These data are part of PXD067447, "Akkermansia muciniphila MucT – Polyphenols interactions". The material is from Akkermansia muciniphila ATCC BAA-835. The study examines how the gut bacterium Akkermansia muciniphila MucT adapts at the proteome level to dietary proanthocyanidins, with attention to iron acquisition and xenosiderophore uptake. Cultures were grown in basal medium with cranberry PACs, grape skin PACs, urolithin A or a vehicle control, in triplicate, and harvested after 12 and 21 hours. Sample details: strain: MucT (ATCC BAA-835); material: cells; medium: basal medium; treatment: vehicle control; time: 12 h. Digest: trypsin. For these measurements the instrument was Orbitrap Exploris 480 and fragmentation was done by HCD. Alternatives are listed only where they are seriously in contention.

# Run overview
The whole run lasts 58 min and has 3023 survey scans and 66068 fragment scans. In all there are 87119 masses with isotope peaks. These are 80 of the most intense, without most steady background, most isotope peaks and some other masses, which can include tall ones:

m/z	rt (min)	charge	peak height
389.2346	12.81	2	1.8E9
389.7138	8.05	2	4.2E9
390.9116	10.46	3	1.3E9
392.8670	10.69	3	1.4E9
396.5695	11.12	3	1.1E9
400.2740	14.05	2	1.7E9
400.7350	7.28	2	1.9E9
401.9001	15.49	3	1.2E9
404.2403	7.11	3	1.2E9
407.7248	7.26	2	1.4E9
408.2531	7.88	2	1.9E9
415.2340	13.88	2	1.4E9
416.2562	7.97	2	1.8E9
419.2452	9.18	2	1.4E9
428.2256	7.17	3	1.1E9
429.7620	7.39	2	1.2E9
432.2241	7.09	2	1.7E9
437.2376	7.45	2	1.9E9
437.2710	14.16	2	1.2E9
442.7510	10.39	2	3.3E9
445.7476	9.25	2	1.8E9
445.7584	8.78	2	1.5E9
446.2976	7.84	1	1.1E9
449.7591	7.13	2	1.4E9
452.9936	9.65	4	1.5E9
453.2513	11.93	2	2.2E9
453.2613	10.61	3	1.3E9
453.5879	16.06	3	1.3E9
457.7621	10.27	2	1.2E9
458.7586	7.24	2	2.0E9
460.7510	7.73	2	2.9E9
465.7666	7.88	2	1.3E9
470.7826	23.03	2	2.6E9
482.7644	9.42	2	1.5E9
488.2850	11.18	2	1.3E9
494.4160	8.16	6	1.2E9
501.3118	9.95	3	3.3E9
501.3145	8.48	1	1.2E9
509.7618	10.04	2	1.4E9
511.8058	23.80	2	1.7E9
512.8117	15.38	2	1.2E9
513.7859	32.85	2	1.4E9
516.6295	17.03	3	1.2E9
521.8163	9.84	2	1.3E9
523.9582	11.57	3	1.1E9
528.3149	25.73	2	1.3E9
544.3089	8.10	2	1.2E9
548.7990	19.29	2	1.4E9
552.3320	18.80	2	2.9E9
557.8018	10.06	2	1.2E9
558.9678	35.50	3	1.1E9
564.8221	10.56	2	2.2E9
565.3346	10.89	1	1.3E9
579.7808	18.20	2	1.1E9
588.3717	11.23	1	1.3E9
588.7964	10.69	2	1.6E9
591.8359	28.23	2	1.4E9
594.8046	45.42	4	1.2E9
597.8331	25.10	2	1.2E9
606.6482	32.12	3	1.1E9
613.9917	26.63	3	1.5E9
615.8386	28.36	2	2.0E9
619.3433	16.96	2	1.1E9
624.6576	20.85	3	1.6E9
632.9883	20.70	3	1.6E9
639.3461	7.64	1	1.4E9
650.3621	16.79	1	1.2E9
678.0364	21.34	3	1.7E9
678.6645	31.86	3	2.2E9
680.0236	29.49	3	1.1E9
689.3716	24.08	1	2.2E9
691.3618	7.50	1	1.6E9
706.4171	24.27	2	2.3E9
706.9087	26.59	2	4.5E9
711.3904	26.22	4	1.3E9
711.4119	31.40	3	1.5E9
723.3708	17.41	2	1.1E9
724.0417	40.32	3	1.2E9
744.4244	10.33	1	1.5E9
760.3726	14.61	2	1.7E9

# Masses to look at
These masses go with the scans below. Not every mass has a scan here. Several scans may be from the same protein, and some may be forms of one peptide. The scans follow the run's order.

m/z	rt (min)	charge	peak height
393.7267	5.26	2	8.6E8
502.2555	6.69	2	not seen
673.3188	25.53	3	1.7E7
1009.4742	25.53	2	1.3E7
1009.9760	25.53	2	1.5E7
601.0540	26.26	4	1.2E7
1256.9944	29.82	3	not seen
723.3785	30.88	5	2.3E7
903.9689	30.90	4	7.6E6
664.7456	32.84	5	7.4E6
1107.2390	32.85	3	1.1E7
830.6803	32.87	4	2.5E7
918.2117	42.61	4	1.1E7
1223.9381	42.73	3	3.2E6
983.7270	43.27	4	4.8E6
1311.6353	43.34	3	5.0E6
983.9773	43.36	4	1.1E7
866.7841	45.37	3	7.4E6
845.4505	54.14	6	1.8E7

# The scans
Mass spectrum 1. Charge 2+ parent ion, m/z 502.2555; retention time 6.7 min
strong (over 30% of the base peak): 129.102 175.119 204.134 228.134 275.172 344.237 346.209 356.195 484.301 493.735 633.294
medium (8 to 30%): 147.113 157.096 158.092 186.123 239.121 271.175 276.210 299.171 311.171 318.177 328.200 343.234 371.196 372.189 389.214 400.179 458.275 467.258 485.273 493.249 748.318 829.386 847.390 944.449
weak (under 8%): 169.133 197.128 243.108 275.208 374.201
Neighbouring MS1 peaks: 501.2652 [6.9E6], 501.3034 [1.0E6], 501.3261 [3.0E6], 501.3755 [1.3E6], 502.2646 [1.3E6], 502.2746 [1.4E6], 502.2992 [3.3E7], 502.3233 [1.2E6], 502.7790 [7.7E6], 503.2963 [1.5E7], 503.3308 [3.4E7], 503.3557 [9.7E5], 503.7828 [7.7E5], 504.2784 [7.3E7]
Marked peaks:
175.119 y1
633.294 y6
748.318 y7
847.390 y8
829.386 b8
158.092 y1-17
493.249 prec-18^2
493.735 prec-17^2
Best candidate: RVDGQSGER [high]
Protein: Uncharacterized protein (Amuc_1704, B2UMG6)

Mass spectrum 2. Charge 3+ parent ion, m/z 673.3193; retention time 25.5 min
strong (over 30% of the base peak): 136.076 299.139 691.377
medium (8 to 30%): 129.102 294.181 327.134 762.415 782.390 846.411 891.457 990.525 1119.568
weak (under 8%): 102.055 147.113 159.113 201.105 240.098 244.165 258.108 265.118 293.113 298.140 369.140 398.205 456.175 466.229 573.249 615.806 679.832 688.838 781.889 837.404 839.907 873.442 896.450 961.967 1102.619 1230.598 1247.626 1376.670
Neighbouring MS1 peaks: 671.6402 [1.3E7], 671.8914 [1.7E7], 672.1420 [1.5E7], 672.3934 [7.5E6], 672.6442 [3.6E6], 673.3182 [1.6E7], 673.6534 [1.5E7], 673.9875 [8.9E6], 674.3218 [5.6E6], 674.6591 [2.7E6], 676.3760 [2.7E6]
Marked peaks:
147.113 y1
294.181 y2
466.229 y4
691.377 y6
762.415 y7
891.457 y8
990.525 y9
1119.568 y10
1247.626 y11
1376.670 y12
688.838 y12^2
781.889 y14^2
846.411 y15^2
327.134 b2
456.175 b3
129.102 y1-18
873.442 y8-18
1230.598 y11-17
615.806 y11-17^2
679.832 y12-18^2
837.404 y15-18^2
299.139 a2
240.098 internal-EQ-18
258.108 internal-EQ
265.118 internal-YE-28
293.113 internal-YE
298.140 internal-EAP
398.205 internal-PKGD
102.055 imm(E)
136.076 imm(Y)
782.390 y14^2 M+1
Best candidate: YYESVEQEVEAPKGDFK [very high]
Protein: Uncharacterized protein (Amuc_1704, B2UMG6)

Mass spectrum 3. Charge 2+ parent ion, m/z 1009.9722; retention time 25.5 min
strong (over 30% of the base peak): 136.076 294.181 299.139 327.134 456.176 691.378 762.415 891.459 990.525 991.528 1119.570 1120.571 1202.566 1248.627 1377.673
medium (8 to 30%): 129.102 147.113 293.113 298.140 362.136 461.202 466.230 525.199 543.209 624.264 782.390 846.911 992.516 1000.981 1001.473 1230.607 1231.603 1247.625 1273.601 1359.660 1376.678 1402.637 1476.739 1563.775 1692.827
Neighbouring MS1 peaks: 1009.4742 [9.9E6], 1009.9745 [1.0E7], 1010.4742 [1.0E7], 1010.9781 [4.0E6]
Against scan 2, the neutral mass is about 0.99 Da heavier. Recurring here: scan 2's y1, y2, y4, y6, y7, y8, y9 and y10. Moved by the same mass, divided by the ion's charge: that scan's y11 to 1248.627, y14^2 to 782.390, y15^2 to 846.911.
Marked peaks:
147.113 y1
294.181 y2
466.230 y4
691.378 y6
762.415 y7
891.459 y8
990.525 y9
1119.570 y10
1248.627 y11
1476.739 y13
1563.775 y14
782.390 y14^2
846.911 y15^2
327.134 b2
456.176 b3
543.209 b4
129.102 y1-18
1230.607 y11-18
1359.660 y12-18
525.199 b4-18
624.264 b5-18
299.139 a2
293.113 internal-YE
298.140 internal-EAP
136.076 imm(Y)
991.528 y9 M+1
1120.571 y10 M+1
1231.603 y11-18 M+1
Best candidate: YYESVEQ[Deamidated]EVEAPKGDFK [moderate] or YYESVEQEVEAPKGDFK isolated at M+1 [very low]
Protein: Uncharacterized protein (Amuc_1704, B2UMG6)

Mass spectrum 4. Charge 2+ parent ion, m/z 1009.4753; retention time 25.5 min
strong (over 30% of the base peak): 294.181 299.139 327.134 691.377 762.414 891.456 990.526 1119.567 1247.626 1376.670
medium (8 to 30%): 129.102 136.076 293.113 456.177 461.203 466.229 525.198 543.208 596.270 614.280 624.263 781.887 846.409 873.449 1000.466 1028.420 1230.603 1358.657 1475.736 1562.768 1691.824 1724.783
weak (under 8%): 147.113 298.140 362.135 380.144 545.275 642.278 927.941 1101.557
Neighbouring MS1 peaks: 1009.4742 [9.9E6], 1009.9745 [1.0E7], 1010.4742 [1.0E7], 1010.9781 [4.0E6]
The same neutral mass as scan 2, at another charge and at about the same time. The peaks in common include scan 2's y7, y8, y9, y10, y11, y12, y14^2 and y15^2.
Marked peaks:
147.113 y1
294.181 y2
466.229 y4
691.377 y6
762.414 y7
891.456 y8
990.526 y9
1119.567 y10
1247.626 y11
1376.670 y12
1475.736 y13
1562.768 y14
781.887 y14^2
1691.824 y15
846.409 y15^2
927.941 y16^2
327.134 b2
456.177 b3
543.208 b4
642.278 b5
1028.420 b8
129.102 y1-18
873.449 y8-18
1101.557 y10-18
1230.603 y11-17
1358.657 y12-18
525.198 b4-18
624.263 b5-18
299.139 a2
614.280 a5
1000.466 prec-18^2
293.113 internal-YE
298.140 internal-EAP
362.135 internal-YES-18
380.144 internal-YES
545.275 internal-PKGDF
136.076 imm(Y)
Best candidate: YYESVEQEVEAPKGDFK [very high]
Protein: Uncharacterized protein (Amuc_1704, B2UMG6)

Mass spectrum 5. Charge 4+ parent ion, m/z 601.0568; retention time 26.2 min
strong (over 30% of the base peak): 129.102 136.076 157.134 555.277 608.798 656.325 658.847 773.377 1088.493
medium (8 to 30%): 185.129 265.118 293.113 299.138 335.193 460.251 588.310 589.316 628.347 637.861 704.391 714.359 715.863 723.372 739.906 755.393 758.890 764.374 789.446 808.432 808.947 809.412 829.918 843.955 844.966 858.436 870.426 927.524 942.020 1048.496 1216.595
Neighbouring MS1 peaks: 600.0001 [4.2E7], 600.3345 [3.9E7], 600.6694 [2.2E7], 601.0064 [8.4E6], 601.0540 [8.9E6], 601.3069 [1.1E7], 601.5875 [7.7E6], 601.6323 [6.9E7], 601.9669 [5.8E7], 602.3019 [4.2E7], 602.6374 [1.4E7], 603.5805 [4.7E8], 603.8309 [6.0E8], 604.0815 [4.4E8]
Marked peaks:
637.861 y12^2
129.102 y1-18
299.138 a2
136.076 imm(Y)
Best candidate: YYESVEQEVEAPKGDFKAIAK [low]
Protein: Uncharacterized protein (Amuc_1704, B2UMG6), if the peptide is right
Looks chimeric with: SGIDTIKSMDVTGYSTK, charge 3, m/z 601.63; its peaks: y3 335.193, y5 555.277, y6 656.325, y7 755.393, y8 870.426, b10 1048.496, y10 1088.493, y11 1216.595

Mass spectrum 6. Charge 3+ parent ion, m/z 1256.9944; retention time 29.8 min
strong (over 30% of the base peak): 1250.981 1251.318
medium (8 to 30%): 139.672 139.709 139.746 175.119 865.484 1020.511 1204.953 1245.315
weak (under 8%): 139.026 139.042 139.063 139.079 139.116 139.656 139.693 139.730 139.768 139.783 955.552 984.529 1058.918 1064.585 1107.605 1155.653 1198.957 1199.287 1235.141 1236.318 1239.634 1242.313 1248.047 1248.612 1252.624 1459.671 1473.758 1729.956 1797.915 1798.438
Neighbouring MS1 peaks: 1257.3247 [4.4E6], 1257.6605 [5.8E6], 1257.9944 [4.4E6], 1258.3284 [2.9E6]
Marked peaks:
175.119 y1
1729.956 y15
865.484 y15^2
1155.653 y20^2
1459.671 b13
1020.511 b18^2
1473.758 b27^2
1797.915 b32^2
1250.981 prec-18^3
1251.318 prec-17^3
Best candidate: STMEEPTEGLRVELRPVDSGLAALHQEVQKHRR [low]
Protein: Uncharacterized protein (Amuc_1704, B2UMG6), if the peptide is right

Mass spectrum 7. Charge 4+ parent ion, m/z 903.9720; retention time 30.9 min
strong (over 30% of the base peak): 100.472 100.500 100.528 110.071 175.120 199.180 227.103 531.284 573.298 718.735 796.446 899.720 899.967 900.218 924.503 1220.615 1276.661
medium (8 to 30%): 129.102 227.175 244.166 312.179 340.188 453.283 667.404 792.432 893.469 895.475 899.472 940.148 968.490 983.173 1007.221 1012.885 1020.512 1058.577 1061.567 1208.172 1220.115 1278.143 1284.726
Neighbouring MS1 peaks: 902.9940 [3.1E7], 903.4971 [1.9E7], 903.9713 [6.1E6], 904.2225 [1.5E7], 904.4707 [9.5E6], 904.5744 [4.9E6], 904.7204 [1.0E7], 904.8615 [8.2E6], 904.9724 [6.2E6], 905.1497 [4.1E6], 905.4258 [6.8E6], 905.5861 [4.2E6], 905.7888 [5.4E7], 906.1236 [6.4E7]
Marked peaks:
175.120 y1
312.179 y2
667.404 y5
796.446 y6
924.503 y7
1061.567 y8
531.284 y8^2
718.735 y19^3
1020.512 b18^2
1220.115 b23^2
1276.661 b24^2
899.472 prec-18^4
899.720 prec-17^4
110.071 imm(H)
899.967 prec-17^4 M+1
900.218 prec-17^4 M+2
1220.615 b23^2 M+1
Best candidate: STMEEPTEGLRVELRPVDSGLAALHQEVQKHR [high]
Protein: Uncharacterized protein (Amuc_1704, B2UMG6)

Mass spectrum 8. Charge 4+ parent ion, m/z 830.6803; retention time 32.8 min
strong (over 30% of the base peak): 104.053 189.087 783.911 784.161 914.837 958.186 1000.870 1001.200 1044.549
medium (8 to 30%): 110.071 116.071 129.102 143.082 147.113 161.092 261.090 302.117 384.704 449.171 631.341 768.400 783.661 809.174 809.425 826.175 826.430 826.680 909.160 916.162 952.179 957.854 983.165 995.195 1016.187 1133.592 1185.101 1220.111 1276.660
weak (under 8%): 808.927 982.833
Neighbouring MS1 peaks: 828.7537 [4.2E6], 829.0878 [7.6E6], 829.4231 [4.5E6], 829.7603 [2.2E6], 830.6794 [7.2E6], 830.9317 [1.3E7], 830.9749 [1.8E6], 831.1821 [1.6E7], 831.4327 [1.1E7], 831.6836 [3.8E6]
Relative to scan 7, the neutral mass is about 293.17 Da lighter. The peaks in common include scan 7's b23^2 and b24^2. Shifted by that mass, divided by the ion's charge: that scan's y7 to 631.341 (y5 here), y8 to 768.400 (y6 here), y8^2 to 384.704 (y6^2 here).
Marked peaks:
147.113 y1
631.341 y5
768.400 y6
384.704 y6^2
914.837 y25^3
957.854 y26^3
1000.870 y27^3
1044.549 y28^3
783.661 y28^4
808.927 y29^4
189.087 b2
449.171 b4
1220.111 b23^2
1276.660 b24^2
982.833 b27^3
129.102 y1-18
302.117 b3-18
161.092 a2
826.175 prec-18^4
826.430 prec-17^4
143.082 internal-AA
261.090 internal-ME
104.053 imm(M)
110.071 imm(H)
783.911 y28^4 M+1
784.161 y28^4 M+2
809.174 y29^4 M+1
809.425 y29^4 M+2
826.680 prec-17^4 M+1
958.186 y26^3 M+1
983.165 b27^3 M+1
1001.200 y27^3 M+1
Best candidate: STMEEPTEGLRVELRPVDSGLAALHQEVQK [high]
Protein: Uncharacterized protein (Amuc_1704, B2UMG6)

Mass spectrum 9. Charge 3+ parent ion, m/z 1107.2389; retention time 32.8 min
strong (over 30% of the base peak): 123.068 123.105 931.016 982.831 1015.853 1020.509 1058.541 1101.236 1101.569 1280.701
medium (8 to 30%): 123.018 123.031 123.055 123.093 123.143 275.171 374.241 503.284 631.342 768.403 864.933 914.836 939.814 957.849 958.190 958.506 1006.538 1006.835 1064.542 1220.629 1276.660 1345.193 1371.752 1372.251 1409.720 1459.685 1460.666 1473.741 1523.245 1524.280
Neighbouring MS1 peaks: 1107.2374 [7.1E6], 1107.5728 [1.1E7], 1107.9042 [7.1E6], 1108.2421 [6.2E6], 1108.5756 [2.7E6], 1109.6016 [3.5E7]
Same neutral mass as scan 8, in a different charge state and at about the same time. Recurring here: that scan's b24^2, y5 and y6.
Marked peaks:
275.171 y2
374.241 y3
503.284 y4
631.342 y5
768.403 y6
1280.701 y12
931.016 y17^2
1371.752 y25^2
1459.685 b13
864.933 b15^2
1020.509 b18^2
1276.660 b24^2
1345.193 b25^2
1473.741 b27^2
1006.538 y9-17
1101.236 prec-18^3
1101.569 prec-17^3
1372.251 y25^2 M+1
Best candidate: STMEEPTEGLRVELRPVDSGLAALHQEVQK [high]
Protein: Uncharacterized protein (Amuc_1704, B2UMG6)

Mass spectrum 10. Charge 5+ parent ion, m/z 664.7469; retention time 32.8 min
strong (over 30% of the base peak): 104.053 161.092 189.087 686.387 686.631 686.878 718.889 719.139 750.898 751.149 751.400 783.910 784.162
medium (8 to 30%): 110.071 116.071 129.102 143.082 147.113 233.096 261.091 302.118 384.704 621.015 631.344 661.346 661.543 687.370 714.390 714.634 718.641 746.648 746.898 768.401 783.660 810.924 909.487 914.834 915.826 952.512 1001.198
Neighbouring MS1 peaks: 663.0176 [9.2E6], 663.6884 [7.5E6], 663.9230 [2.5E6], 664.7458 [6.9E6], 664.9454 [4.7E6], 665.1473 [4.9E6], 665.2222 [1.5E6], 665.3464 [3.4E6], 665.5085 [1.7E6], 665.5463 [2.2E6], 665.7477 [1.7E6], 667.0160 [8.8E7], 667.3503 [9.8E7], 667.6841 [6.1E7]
The same neutral mass as scan 8, at another charge and at about the same time. Shared peaks include that scan's b2, y1, y5, y6, y6^2 and y25^3.
Marked peaks:
147.113 y1
631.344 y5
768.401 y6
384.704 y6^2
621.015 y17^3
914.834 y25^3
189.087 b2
129.102 y1-18
302.118 b3-18
161.092 a2
661.346 prec-17^5
104.053 imm(M)
110.071 imm(H)
661.543 prec-17^5 M+1
Best candidate: STMEEPTEGLRVELRPVDSGLAALHQEVQK [low]
Protein: Uncharacterized protein (Amuc_1704, B2UMG6), if the peptide is right

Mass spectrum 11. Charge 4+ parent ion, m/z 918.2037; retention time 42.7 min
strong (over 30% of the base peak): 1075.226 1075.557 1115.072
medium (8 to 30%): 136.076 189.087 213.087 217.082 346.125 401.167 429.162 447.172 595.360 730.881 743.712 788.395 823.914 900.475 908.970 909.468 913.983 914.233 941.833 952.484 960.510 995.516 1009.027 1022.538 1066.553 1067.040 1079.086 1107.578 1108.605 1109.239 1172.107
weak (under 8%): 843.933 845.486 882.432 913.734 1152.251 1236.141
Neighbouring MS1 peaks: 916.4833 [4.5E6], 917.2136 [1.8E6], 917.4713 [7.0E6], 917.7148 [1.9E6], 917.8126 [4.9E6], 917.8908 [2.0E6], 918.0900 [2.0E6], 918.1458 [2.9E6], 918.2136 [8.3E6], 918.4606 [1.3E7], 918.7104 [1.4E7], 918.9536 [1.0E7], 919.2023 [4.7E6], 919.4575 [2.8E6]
Marked peaks:
730.881 y13^2
788.395 y14^2
823.914 y15^2
908.970 y17^2
952.484 y18^2
1009.027 y19^2
1115.072 y21^2
743.712 y21^3
941.833 y26^3
217.082 b2
346.125 b3
447.172 b4
429.162 b4-18
189.087 a2
213.087 internal-DP
401.167 internal-PSTD
595.360 internal-PKQQI
909.468 y17^2 M+1
Best candidate: TDETPSTDPKQQIPDLSGLADFQFGPAWARPGAR [high]
Protein: Uncharacterized protein (Amuc_1704, B2UMG6)

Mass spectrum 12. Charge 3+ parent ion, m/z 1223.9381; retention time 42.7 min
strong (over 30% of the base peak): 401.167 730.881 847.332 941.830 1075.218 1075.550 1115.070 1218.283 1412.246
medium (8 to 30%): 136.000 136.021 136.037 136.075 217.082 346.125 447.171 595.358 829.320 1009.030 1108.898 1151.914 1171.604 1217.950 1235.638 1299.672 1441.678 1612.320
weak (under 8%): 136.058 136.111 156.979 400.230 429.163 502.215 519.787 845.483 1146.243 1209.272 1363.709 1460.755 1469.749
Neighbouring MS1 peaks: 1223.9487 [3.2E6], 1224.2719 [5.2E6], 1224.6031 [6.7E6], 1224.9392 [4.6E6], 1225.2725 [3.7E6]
The same neutral mass as scan 11, in a different charge state and at about the same time. Shared peaks include that scan's b2, b3, b4, y13^2, y19^2 and y21^2.
Marked peaks:
400.230 y4
519.787 y10^2
1460.755 y13
730.881 y13^2
1009.030 y19^2
1115.070 y21^2
1171.604 y22^2
1235.638 y23^2
1299.672 y24^2
1363.709 y25^2
1412.246 y26^2
1469.749 y27^2
1612.320 y30^2
1108.898 y31^3
1151.914 y32^3
217.082 b2
346.125 b3
447.171 b4
847.332 b8
1441.678 b13
429.163 b4-18
829.320 b8-18
401.167 internal-PSTD
595.358 internal-PKQQI
Best candidate: TDETPSTDPKQQIPDLSGLADFQFGPAWARPGAR [high]
Protein: Uncharacterized protein (Amuc_1704, B2UMG6)

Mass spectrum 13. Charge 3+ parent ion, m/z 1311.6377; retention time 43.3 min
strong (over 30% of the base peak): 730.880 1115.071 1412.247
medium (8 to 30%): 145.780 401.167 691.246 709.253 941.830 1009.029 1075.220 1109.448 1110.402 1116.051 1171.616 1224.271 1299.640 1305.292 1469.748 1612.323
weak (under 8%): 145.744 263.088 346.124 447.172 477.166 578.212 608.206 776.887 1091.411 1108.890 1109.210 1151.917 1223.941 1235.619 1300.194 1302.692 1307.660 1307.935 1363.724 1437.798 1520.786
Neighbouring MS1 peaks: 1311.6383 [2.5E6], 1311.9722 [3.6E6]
Marked peaks:
730.880 y13^2
1009.029 y19^2
1115.071 y21^2
1171.616 y22^2
1235.619 y23^2
1299.640 y24^2
1363.724 y25^2
1412.247 y26^2
1469.748 y27^2
1612.323 y30^2
1223.941 y34^3
263.088 b2
608.206 b5
709.253 b6
346.124 b3-18
691.246 b6-18
1091.411 b10-18
1305.292 prec-18^3
401.167 internal-PSTD
447.172 internal-TDET
477.166 internal-MTDE
1224.271 y34^3 M+1
Best candidate: MMTDETPSTDPKQQIPDLSGLADFQFGPAWARPGAR isolated at M+1 [high]
Protein: Uncharacterized protein (Amuc_1704, B2UMG6)

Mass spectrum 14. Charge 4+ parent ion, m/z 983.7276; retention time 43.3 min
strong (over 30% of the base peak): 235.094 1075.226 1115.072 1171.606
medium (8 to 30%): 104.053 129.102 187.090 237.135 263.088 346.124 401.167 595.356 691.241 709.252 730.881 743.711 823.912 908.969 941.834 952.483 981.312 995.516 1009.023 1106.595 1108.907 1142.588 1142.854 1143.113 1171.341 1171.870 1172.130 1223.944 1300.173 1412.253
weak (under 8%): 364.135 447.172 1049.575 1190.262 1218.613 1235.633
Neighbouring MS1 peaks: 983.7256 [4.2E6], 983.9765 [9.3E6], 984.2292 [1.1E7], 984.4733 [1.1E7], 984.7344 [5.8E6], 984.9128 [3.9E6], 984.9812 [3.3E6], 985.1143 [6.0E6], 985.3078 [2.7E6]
Against scan 12, the neutral mass is about 262.09 Da heavier. Recurring here: that scan's y13^2, y19^2, y21^2, y22^2, y23^2, y26^2 and y31^3. Shifted by that mass: that scan's b4 to 709.252 (b6 here).
Marked peaks:
730.881 y13^2
823.912 y15^2
908.969 y17^2
952.483 y18^2
1009.023 y19^2
1115.072 y21^2
743.711 y21^3
1171.606 y22^2
1235.633 y23^2
1412.253 y26^2
941.834 y26^3
1075.226 y30^3
1108.907 y31^3
1190.262 y33^3
1223.944 y34^3
263.088 b2
364.135 b3
709.252 b6
346.124 b3-18
691.241 b6-18
235.094 a2
401.167 internal-PSTD
447.172 internal-TDET
595.356 internal-PKQQI
104.053 imm(M)
Best candidate: MMTDETPSTDPKQQIPDLSGLADFQFGPAWARPGAR [high]
Protein: Uncharacterized protein (Amuc_1704, B2UMG6)

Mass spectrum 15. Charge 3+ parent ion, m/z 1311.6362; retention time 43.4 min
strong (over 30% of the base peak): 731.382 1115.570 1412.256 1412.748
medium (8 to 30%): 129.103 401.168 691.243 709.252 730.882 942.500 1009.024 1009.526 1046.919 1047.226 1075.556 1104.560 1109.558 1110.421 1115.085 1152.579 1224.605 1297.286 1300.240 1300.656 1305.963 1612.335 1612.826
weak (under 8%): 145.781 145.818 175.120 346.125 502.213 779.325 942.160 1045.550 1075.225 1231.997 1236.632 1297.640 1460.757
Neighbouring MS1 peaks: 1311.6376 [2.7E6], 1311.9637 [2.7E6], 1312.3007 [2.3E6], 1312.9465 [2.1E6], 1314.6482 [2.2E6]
Marked peaks:
175.120 y1
1460.757 y13
730.882 y13^2
1009.024 y19^2
1115.085 y21^2
1412.256 y26^2
1612.335 y30^2
709.252 b6
346.125 b3-18
691.243 b6-18
401.168 internal-PSTD
731.382 y13^2 M+1
1009.526 y19^2 M+1
1412.748 y26^2 M+1
1612.826 y30^2 M+1
Best candidate: MMTDETPSTDPKQQIPDLSGLADFQFGPAWARPGAR isolated at M+1 [low]
Protein: Uncharacterized protein (Amuc_1704, B2UMG6), if the peptide is right

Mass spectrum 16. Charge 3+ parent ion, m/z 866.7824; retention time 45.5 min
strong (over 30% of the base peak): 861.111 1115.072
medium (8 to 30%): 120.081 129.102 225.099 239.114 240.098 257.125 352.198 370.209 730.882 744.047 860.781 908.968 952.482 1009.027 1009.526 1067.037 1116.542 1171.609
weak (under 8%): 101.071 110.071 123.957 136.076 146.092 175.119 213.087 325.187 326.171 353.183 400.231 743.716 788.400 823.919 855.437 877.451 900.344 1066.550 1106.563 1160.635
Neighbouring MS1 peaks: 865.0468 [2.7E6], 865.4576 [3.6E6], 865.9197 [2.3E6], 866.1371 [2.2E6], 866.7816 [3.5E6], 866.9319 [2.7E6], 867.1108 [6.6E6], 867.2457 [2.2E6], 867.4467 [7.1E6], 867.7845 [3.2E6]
Relative to scan 11, this peptide measures about 1071.46 Da lighter. Shared peaks include that scan's y13^2, y14^2, y15^2, y17^2, y18^2, y19^2, y21^2 and y21^3.
Marked peaks:
175.119 y1
400.231 y4
730.882 y13^2
788.400 y14^2
823.919 y15^2
908.968 y17^2
952.482 y18^2
1009.027 y19^2
1066.550 y20^2
1115.072 y21^2
743.716 y21^3
1171.609 y22^2
257.125 b2
370.209 b3
1106.563 y21-17^2
239.114 b2-18
240.098 b2-17
352.198 b3-18
353.183 b3-17
101.071 a1
860.781 prec-18^3
861.111 prec-17^3
213.087 internal-PD
326.171 internal-IPD
120.081 imm(F)
744.047 y21^3 M+1
1009.526 y19^2 M+1
Best candidate: QQIPDLSGLADFQFGPAWARPGAR [high]
Protein: Uncharacterized protein (Amuc_1704, B2UMG6)

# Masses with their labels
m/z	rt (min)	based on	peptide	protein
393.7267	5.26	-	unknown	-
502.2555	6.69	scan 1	RVDGQSGER	Uncharacterized protein (B2UMG6)
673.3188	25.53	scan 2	YYESVEQEVEAPKGDFK	Uncharacterized protein (B2UMG6)
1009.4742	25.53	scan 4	YYESVEQEVEAPKGDFK	Uncharacterized protein (B2UMG6)
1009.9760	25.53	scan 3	YYESVEQ[Deamidated]EVEAPKGDFK (uncertain)	Uncharacterized protein (B2UMG6)
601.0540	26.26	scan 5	YYESVEQEVEAPKGDFKAIAK (uncertain)	Uncharacterized protein (B2UMG6), if the peptide is right
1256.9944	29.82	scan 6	STMEEPTEGLRVELRPVDSGLAALHQEVQKHRR (uncertain)	Uncharacterized protein (B2UMG6), if the peptide is right
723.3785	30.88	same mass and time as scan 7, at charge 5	STMEEPTEGLRVELRPVDSGLAALHQEVQKHR	Uncharacterized protein (B2UMG6)
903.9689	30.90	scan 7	STMEEPTEGLRVELRPVDSGLAALHQEVQKHR	Uncharacterized protein (B2UMG6)
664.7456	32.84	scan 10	STMEEPTEGLRVELRPVDSGLAALHQEVQK (uncertain)	Uncharacterized protein (B2UMG6), if the peptide is right
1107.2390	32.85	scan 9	STMEEPTEGLRVELRPVDSGLAALHQEVQK	Uncharacterized protein (B2UMG6)
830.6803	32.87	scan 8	STMEEPTEGLRVELRPVDSGLAALHQEVQK	Uncharacterized protein (B2UMG6)
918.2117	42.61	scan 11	TDETPSTDPKQQIPDLSGLADFQFGPAWARPGAR	Uncharacterized protein (B2UMG6)
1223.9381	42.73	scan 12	TDETPSTDPKQQIPDLSGLADFQFGPAWARPGAR	Uncharacterized protein (B2UMG6)
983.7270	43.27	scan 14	MMTDETPSTDPKQQIPDLSGLADFQFGPAWARPGAR	Uncharacterized protein (B2UMG6)
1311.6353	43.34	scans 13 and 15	MMTDETPSTDPKQQIPDLSGLADFQFGPAWARPGAR isolated at M+1	Uncharacterized protein (B2UMG6)
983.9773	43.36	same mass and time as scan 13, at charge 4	MMTDETPSTDPKQQIPDLSGLADFQFGPAWARPGAR isolated at M+1	Uncharacterized protein (B2UMG6)
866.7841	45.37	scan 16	QQIPDLSGLADFQFGPAWARPGAR	Uncharacterized protein (B2UMG6)
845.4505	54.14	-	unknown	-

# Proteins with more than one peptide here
- Scans 1, 2, 3, 4, 7, 8, 9, 11, 12, 13, 14 and 16: 7 peptides of Uncharacterized protein (Amuc_1704, B2UMG6). These scans cover residues 1-36, 73-81, 103-134 and 196-212 of its 547 residues. Scans 5, 6, 10 and 15 may belong here too.